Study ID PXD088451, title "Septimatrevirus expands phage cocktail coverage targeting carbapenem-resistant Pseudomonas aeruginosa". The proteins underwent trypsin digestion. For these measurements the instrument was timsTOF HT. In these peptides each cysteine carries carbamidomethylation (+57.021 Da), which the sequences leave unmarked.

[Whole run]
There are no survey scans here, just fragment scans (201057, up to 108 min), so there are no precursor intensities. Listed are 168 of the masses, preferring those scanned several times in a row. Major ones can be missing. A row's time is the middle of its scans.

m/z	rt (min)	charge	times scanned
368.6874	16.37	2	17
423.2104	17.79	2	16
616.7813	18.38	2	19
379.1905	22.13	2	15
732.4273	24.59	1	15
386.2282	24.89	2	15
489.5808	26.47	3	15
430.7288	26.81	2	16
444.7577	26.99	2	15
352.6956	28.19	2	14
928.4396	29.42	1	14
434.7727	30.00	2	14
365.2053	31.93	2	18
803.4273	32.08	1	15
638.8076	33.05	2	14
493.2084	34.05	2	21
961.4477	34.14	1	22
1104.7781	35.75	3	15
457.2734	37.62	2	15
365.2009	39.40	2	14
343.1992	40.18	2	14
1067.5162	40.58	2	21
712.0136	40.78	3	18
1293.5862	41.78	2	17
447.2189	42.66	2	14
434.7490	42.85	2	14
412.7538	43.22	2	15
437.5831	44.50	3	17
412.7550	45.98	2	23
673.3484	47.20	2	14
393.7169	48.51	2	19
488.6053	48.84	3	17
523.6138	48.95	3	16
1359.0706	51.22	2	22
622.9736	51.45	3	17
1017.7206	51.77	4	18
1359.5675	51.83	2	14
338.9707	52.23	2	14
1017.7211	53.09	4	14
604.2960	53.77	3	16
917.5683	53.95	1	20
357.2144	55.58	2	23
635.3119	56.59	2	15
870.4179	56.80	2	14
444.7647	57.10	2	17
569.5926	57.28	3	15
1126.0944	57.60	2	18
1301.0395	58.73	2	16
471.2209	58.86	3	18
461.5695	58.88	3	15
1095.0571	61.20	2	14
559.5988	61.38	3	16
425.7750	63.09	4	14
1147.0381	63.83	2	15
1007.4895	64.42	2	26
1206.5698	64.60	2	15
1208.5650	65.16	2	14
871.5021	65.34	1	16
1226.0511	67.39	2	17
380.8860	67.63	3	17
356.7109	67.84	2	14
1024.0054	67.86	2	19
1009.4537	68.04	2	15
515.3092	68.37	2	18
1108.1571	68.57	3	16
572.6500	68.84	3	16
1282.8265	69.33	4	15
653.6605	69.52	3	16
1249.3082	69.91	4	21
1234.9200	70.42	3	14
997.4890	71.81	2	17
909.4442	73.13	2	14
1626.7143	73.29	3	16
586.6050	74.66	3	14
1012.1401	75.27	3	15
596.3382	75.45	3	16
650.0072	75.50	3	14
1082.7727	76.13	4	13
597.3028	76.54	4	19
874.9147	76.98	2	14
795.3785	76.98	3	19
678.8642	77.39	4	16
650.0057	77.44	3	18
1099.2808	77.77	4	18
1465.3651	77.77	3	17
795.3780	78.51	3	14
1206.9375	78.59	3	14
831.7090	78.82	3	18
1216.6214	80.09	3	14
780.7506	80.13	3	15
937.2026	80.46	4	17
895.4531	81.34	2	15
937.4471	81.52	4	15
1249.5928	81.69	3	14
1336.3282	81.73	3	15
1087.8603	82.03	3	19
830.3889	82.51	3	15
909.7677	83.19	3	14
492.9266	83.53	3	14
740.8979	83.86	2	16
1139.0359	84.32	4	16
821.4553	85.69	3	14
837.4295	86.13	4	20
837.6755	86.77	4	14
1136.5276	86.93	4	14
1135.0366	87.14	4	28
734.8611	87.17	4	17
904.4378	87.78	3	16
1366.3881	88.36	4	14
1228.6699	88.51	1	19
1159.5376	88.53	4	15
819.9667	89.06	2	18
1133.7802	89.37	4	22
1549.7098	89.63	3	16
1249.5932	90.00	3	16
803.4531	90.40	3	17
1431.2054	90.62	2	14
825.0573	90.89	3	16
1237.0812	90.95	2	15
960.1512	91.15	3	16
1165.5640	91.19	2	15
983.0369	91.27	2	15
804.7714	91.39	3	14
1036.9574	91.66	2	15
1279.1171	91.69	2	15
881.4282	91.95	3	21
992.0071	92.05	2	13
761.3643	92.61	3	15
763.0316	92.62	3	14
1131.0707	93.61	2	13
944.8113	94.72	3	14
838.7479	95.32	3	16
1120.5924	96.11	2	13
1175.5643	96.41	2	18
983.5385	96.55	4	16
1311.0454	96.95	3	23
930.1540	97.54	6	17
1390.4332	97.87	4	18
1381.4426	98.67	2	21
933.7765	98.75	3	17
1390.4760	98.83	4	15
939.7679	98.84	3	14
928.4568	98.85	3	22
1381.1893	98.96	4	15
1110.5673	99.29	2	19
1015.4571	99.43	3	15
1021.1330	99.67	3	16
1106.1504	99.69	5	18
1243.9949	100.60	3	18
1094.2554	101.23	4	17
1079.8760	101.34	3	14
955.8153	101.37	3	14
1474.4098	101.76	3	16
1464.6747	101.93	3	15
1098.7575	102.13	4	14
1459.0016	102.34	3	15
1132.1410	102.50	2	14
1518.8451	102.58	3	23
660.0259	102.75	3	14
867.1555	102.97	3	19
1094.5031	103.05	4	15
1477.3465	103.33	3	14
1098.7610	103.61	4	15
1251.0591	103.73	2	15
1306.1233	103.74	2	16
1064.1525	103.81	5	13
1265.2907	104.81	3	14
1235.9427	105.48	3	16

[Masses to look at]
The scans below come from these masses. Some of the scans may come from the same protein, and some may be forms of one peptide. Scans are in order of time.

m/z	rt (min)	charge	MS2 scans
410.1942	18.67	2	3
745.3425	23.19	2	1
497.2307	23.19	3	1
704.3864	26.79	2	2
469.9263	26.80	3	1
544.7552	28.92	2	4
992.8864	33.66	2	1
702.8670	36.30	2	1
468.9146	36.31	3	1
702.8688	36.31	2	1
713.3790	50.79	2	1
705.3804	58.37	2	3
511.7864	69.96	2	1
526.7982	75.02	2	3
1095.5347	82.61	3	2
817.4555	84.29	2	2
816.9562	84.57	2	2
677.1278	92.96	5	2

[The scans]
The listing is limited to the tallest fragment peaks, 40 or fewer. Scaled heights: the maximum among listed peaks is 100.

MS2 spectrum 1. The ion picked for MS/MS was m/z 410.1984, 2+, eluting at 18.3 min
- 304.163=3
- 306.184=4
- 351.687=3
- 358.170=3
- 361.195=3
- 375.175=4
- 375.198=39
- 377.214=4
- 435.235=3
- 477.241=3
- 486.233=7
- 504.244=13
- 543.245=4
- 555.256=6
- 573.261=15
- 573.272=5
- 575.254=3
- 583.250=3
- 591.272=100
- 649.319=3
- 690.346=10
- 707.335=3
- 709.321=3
Annotation:
mz,ion
591.27,y5
375.20,y3
573.26,y5-H2O
504.24,y4
690.35,y6
486.23,y4-H2O
304.16,y2
358.17,y3-NH3
Rank 1: EVSEAER 98%

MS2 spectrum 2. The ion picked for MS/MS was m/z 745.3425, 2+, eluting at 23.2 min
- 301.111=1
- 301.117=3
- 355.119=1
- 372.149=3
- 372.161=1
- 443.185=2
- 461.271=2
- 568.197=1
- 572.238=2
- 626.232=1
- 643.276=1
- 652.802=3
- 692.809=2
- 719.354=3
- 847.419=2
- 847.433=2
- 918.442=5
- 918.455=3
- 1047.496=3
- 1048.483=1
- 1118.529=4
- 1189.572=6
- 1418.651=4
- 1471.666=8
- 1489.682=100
Annotation:
mz,ion
1489.68,precursor
1189.57,y11
1418.65,y13
1118.53,y10
372.15,b4
652.80,y12^2+
918.46,y8
1047.50,y9
719.35,y6
301.12,b3
847.42,y7
461.27,y4
443.19,b5
572.24,b6
643.28,b7
355.12,b4-NH3
626.23,b7-NH3
Rank 1: ANDAAEAQEEADKK 99%

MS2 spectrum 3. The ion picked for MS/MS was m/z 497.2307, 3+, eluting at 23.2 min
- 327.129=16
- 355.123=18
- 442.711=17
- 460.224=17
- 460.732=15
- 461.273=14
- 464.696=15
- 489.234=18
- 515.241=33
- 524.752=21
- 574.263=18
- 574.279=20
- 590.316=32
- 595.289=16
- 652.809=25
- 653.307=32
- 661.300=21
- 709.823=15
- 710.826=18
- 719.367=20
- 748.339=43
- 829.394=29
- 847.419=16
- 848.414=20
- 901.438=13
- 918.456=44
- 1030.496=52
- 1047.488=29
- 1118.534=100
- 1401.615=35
The same neutral mass as scan 2, in a different charge state and at about the same time. Recurring here: scan 2's y4, y6, y7, y8, y9, y10 and y12^2+.
Annotation:
mz,ion
1118.53,y10
918.46,y8
1401.62,y13-NH3
515.24,y9-H2O^2+
590.32,y5
653.31,y12^2+ iso1
1047.49,y9
652.81,y12^2+
719.37,y6
355.12,b4-NH3
595.29,y11^2+
847.42,y7
709.82,y13^2+
461.27,y4
901.44,y8-NH3
Rank 1: ANDAAEAQEEADKK 99%

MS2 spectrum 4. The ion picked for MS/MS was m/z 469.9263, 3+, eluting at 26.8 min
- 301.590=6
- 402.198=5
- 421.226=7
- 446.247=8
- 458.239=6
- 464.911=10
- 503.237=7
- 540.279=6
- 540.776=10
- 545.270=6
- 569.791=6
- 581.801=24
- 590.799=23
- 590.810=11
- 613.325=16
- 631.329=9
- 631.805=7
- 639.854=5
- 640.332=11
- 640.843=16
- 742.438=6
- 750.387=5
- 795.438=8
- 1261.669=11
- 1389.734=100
Annotation:
mz,ion
581.80,y10-H2O^2+
590.80,y10^2+
613.33,y5
1261.67,b11
640.33,y11^2+
631.33,b11^2+
795.44,b7
446.25,b8-NH3^2+
503.24,internal DHLH
540.28,y9^2+
750.39,y6
Rank 1: KVTTIDHLHTDK 95%

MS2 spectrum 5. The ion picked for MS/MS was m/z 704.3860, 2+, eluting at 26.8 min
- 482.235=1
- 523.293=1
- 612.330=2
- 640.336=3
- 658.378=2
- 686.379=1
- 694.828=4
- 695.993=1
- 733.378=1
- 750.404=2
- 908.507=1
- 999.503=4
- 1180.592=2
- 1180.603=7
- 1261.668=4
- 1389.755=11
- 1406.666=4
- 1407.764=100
The same neutral mass as scan 4, at another charge and at about the same time. The peaks in common include that scan's b11, y6 and y11^2+.
Annotation:
mz,ion
1407.76,precursor
1261.67,b11
640.34,y11^2+
1180.59,y10
750.40,y6
658.38,b6
908.51,b8
523.29,b9^2+
482.24,y4-H2O
Rank 1: KVTTIDHLHTDK 90%

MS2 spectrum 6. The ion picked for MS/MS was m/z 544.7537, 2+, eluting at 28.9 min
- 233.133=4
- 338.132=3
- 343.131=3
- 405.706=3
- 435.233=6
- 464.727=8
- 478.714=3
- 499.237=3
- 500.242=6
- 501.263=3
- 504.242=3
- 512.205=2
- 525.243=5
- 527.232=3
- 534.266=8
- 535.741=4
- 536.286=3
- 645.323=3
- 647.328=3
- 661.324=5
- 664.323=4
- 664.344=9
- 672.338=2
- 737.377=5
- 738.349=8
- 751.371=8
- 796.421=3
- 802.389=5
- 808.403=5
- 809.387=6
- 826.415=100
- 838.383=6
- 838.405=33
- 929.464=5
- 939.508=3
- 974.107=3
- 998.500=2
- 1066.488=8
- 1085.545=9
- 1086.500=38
Annotation:
mz,ion
838.41,y7
664.34,y5
751.37,y6
435.23,y3
535.74,precursor-H2O^2+
338.13,b3
536.29,y4
Rank 1: SYSSQTPYR 99%

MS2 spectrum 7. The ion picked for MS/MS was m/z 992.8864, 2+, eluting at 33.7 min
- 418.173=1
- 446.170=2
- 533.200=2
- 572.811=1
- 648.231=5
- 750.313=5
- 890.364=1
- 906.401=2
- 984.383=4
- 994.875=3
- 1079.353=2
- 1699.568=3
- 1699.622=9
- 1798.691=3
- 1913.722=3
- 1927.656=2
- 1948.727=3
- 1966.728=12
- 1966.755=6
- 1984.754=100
Annotation:
mz,ion
1984.75,precursor
1699.62,y15
648.23,b6
750.31,y6
1798.69,y16
1913.72,y17
1079.35,b10
906.40,y8
533.20,b5
446.17,b4
Rank 1: ADVCSDSDNDGVCDNVDK 90%

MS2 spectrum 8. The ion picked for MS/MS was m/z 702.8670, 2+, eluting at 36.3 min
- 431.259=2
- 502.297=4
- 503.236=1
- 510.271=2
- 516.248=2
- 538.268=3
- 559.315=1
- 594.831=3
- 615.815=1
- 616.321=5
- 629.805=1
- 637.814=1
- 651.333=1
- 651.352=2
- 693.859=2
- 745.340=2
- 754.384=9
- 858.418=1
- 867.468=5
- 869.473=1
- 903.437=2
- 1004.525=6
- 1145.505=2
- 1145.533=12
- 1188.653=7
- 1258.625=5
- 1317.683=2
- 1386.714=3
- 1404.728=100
Annotation:
mz,ion
1404.73,precursor
1145.53,b11
754.38,y7
1188.65,y11
1004.53,y9
867.47,y8
1258.63,b12
502.30,y5
594.83,y11^2+
538.27,b5
693.86,precursor-H2O^2+
903.44,b8
651.35,b6
1317.68,y12
516.25,b10^2+
431.26,y4
559.32,y10^2+
629.81,b12^2+
503.24,internal HLHD
Rank 1: SEALHLHDAGNIK 99%

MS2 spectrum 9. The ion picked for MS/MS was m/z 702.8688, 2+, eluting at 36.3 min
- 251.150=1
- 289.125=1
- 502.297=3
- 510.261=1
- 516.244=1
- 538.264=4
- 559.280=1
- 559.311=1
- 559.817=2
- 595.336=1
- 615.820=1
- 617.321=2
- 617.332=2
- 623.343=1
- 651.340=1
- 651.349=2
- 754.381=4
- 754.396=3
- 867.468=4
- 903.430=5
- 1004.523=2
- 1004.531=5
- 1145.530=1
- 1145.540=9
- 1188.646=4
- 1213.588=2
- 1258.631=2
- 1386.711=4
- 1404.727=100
The same precursor as scan 8 and at about the same time. Recurring here: that scan's b11, b12, y5, y7, y8, y9, y10^2+ and y11.
Annotation:
mz,ion
1404.73,precursor
903.43,b8
867.47,y8
538.26,b5
754.38,y7
1188.65,y11
502.30,y5
617.32,y6
651.35,b6
1258.63,b12
1004.52,y9
559.31,y10^2+
1145.53,b11
516.24,b10^2+
Rank 1: SEALHLHDAGNIK 99%

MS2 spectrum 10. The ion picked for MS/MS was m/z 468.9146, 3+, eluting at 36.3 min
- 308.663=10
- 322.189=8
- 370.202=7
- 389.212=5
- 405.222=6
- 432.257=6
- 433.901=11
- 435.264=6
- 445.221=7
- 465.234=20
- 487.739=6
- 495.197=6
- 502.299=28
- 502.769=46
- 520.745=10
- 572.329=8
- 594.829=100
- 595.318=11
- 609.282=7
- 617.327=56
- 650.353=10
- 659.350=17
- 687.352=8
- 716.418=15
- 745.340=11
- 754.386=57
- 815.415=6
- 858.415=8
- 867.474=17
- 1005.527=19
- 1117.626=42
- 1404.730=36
Same neutral mass as scan 9, at another charge and at about the same time. Shared peaks include that scan's y5, y6, y7 and y8.
Annotation:
mz,ion
594.83,y11^2+
754.39,y7
617.33,y6
502.77,y9^2+
1404.73,precursor
502.30,y5
867.47,y8
659.35,y12^2+
322.19,internal ALH
487.74,b9^2+
Rank 1: SEALHLHDAGNIK 99%

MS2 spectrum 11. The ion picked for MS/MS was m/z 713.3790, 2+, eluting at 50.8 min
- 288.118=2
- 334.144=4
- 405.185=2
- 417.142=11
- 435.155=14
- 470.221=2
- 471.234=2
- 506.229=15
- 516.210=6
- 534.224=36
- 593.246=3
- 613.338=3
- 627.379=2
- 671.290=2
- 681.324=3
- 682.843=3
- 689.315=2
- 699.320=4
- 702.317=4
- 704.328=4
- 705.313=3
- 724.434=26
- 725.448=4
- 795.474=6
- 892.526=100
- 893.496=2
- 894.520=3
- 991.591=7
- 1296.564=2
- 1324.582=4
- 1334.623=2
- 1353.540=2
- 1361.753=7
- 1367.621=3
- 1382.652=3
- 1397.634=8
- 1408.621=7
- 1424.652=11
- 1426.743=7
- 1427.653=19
Annotation:
mz,ion
892.53,y9
534.22,b5
724.43,y7
506.23,a5
435.16,b4
417.14,b4-H2O
991.59,y10
795.47,y8
516.21,b5-H2O
334.14,internal SM(ox)V
702.32,b7
613.34,y12^2+
288.12,b3
627.38,y6
Rank 1: AESM(ox)VPAPPQLAAK 99%

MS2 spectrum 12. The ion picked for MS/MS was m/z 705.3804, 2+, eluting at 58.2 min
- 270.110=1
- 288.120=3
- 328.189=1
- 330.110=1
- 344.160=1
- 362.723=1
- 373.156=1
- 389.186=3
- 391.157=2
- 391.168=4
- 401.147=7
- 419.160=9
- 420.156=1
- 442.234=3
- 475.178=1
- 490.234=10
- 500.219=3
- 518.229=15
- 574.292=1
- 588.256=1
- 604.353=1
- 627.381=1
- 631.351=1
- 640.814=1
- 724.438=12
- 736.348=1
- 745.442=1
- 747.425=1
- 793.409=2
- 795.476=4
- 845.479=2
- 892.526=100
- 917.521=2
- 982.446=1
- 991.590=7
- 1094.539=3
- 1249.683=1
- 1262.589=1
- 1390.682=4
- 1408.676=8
Compared with scan 11, this peptide measures about 16.00 Da lighter. The peaks in common include that scan's b3, y6, y7, y8, y9 and y10. Shifted by that mass: scan 11's b4 to 419.16, b5 to 518.23.
Annotation:
mz,ion
892.53,y9
518.23,b5
724.44,y7
490.23,a5
419.16,b4
401.15,b4-H2O
991.59,y10
795.48,y8
391.17,a4
288.12,b3
500.22,b5-H2O
270.11,b3-H2O
362.72,y7^2+
627.38,y6
Rank 1: AESMVPAPPQLAAK 90%

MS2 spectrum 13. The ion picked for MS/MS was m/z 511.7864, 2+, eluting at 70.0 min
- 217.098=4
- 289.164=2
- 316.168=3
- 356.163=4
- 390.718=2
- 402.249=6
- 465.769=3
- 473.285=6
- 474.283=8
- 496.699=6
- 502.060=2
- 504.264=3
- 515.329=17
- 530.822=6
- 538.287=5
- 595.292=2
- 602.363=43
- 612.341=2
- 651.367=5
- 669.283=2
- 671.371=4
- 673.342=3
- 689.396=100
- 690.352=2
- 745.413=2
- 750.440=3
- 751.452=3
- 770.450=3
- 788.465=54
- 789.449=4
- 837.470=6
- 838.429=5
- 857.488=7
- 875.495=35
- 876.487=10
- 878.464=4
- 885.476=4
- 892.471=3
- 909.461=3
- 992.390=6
Annotation:
mz,ion
689.40,y6
788.47,y7
602.36,y5
875.50,y8
515.33,y4
857.49,y8-H2O
402.25,y3
217.10,b2-H2O
316.17,b3-H2O
770.45,y7-H2O
289.16,y2
Rank 1: FSVSSLLNR 99%

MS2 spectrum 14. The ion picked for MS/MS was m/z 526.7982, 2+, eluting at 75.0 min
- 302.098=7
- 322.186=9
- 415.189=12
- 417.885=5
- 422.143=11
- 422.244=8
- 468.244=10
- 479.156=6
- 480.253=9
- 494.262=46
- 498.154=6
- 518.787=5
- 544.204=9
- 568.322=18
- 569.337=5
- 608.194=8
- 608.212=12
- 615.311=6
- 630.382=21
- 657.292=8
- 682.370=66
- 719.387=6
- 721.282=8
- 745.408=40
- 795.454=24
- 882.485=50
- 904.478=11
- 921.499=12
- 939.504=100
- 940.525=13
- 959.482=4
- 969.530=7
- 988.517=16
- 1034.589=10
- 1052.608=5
Annotation:
mz,ion
939.50,y8
682.37,y5
882.49,y7
795.45,y6
568.32,y4
921.50,y8-H2O
468.24,b5-NH3
322.19,y2
615.31,b6-NH3
Rank 1: IGSLNFVFR 99%

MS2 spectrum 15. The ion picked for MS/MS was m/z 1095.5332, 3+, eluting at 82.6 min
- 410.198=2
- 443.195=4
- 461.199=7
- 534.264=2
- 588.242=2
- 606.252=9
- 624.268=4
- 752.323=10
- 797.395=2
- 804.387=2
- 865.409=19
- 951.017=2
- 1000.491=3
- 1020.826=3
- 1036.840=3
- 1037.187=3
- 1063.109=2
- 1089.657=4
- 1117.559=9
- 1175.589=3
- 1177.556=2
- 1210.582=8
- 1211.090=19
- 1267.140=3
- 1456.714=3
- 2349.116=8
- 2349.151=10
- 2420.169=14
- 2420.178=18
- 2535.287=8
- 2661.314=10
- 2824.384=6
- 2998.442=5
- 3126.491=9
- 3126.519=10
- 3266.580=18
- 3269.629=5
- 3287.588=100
Annotation:
mz,ion
865.41,b8
1211.09,y22^2+ iso1
2420.17,y22
752.32,b7
2349.15,y21
2661.31,y24
3126.49,y28
606.25,b6-H2O
1117.56,y20^2+
1210.58,y22^2+
461.20,b5
2824.38,y25
2998.44,y27
443.20,b5-H2O
624.27,b6
1267.14,y23^2+
797.40,y14^2+
Rank 1: SAQSSYQLADGQNELVVDLSFSHDGVNYIK 90%

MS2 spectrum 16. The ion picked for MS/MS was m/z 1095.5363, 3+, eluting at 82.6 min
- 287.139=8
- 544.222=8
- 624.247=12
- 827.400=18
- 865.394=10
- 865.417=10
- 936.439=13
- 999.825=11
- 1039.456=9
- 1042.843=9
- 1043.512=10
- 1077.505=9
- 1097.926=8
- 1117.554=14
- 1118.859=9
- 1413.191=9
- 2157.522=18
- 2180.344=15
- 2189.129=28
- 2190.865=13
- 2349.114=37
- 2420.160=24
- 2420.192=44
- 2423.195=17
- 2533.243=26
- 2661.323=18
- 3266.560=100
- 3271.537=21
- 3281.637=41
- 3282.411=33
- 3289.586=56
The same precursor as scan 15 and at about the same time. Shared peaks include that scan's b8, y20^2+, y21, y22 and y24.
Annotation:
mz,ion
2349.11,y21
2533.24,y23
2420.16,y22
2661.32,y24
1117.55,y20^2+
936.44,b9
865.39,b8
287.14,b3
Rank 1: SAQSSYQLADGQNELVVDLSFSHDGVNYIK 60%

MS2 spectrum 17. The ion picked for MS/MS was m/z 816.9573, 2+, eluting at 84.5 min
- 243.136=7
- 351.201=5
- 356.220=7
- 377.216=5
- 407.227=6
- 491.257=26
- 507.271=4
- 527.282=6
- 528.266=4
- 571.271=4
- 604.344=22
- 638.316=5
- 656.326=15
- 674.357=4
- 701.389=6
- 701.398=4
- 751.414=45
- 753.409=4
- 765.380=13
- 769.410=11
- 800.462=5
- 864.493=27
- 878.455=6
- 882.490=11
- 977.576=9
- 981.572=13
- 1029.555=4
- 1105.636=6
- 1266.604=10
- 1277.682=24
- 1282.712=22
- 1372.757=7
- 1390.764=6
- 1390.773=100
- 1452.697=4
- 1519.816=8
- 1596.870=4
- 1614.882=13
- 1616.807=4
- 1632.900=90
Annotation:
mz,ion
1390.77,y12
1632.90,precursor
751.41,y6
864.49,y7
491.26,y4
1277.68,y11
604.34,y5
656.33,b6
769.41,b7
882.49,b8
977.58,y8
1519.82,y13
243.14,b2
356.22,b3
1372.76,y12-H2O
1105.64,y9
377.22,y3
638.32,b6-H2O
528.27,b5
1029.56,b9
Rank 1: IELN(deam)GQLLFINTTR 95%

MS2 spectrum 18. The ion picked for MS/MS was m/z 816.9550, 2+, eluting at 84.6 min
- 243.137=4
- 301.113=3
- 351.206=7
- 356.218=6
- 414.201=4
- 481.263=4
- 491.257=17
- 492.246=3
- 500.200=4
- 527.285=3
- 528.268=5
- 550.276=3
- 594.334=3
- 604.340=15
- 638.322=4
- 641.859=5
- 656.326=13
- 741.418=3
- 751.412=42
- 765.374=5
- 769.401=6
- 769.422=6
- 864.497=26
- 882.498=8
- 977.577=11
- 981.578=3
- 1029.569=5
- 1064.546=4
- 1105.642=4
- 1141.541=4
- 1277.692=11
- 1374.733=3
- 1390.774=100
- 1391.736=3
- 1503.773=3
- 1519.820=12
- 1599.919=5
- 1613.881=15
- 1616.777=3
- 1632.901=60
The same precursor as scan 17 and at about the same time. The peaks in common include scan 17's y5, y6, y7, y8, y9, y11, y12 and y13.
Annotation:
mz,ion
1390.77,y12
1632.90,precursor
751.41,y6
864.50,y7
491.26,y4
604.34,y5
656.33,b6
1519.82,y13
1277.69,y11
977.58,y8
882.50,b8
356.22,b3
769.40,b7
528.27,b5
1029.57,b9
1105.64,y9
414.20,internal LN(deam)GQ
243.14,b2
638.32,b6-H2O
741.42,a7
301.11,internal N(deam)GQ
Rank 1: IELN(deam)GQLLFINTTR 95%

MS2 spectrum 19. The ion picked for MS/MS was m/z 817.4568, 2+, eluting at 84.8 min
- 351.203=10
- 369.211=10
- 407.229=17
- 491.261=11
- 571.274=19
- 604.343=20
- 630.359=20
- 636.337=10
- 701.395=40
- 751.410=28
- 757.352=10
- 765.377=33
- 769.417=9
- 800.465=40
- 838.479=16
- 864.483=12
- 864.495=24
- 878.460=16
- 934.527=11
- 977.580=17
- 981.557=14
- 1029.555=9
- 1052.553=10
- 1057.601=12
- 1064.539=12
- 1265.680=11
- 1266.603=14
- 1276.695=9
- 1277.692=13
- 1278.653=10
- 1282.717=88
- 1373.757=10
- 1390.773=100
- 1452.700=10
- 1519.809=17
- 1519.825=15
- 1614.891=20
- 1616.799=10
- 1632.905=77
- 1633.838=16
Annotation:
mz,ion
1390.77,y12
1632.91,precursor
751.41,y6
864.50,y7
604.34,y5
977.58,y8
1519.81,y13
1277.69,y11
864.48,b8-H2O
491.26,y4
1373.76,y12-NH3
769.42,b7
1029.56,b9
Rank 1: IELN(deam)GQLLFINTTR with an M+1 precursor 85%

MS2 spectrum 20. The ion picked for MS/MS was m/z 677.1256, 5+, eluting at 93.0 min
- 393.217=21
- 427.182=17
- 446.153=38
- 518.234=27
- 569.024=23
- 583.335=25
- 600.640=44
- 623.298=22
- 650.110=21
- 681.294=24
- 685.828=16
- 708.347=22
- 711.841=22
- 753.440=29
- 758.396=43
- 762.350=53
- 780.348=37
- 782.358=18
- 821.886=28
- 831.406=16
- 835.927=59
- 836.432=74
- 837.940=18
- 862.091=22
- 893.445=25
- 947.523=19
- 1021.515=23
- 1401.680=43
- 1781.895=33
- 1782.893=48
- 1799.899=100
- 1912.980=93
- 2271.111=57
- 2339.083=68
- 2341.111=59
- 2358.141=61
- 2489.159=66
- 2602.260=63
Annotation:
mz,ion
1799.90,y17
1912.98,y18
836.43,y16^2+ iso1
2489.16,y23
2602.26,y24
2358.14,y22
835.93,y16^2+
2341.11,y22-NH3
2271.11,y21
762.35,b7-H2O
1782.89,y17-NH3
600.64,y17^3+
1401.68,y13
446.15,internal SDNE
780.35,b7
1781.90,y17-H2O
753.44,y7
893.45,b8
583.34,y5
1021.52,y19^2+
947.52,y9
Rank 1: VYSGLMELMSDNEIEGVLGHEMGHVALGHTR 90%

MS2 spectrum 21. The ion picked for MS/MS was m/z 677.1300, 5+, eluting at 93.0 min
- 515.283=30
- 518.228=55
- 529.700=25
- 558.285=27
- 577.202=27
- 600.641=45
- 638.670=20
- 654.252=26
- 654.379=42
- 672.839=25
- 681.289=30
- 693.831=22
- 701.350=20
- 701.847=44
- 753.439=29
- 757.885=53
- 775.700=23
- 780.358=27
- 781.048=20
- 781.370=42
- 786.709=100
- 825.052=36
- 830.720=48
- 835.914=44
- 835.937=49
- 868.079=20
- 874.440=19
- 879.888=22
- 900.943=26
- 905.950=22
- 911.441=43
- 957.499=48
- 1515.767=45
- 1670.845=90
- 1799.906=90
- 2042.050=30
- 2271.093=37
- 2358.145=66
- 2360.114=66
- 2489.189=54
The same precursor as scan 20 and at about the same time. The peaks in common include that scan's b7, y7, y16^2+, y17, y17^3+, y21, y22 and y23.
Annotation:
mz,ion
786.71,y22^3+
1799.91,y17
1670.85,y16
2358.15,y22
2489.19,y23
757.89,y14^2+
835.94,y16^2+
600.64,y17^3+
654.38,y6
2271.09,y21
2042.05,y19
753.44,y7
780.36,b7
672.84,y12^2+
701.35,y13^2+
868.08,y24^3+
Rank 1: VYSGLMELMSDNEIEGVLGHEMGHVALGHTR 90%

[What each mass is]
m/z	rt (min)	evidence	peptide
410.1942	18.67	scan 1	EVSEAER
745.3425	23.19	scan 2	ANDAAEAQEEADKK
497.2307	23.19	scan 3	ANDAAEAQEEADKK
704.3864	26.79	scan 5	KVTTIDHLHTDK
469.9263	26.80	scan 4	KVTTIDHLHTDK
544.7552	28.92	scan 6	SYSSQTPYR
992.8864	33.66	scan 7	ADVCSDSDNDGVCDNVDK
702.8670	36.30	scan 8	SEALHLHDAGNIK
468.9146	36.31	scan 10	SEALHLHDAGNIK
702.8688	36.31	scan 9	SEALHLHDAGNIK
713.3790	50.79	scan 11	AESM(ox)VPAPPQLAAK
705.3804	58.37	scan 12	AESMVPAPPQLAAK
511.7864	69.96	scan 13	FSVSSLLNR
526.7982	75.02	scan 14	IGSLNFVFR
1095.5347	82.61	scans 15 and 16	SAQSSYQLADGQNELVVDLSFSHDGVNYIK
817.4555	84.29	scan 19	IELN(deam)GQLLFINTTR with an M+1 precursor
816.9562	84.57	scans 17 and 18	IELN(deam)GQLLFINTTR
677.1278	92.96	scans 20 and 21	VYSGLMELMSDNEIEGVLGHEMGHVALGHTR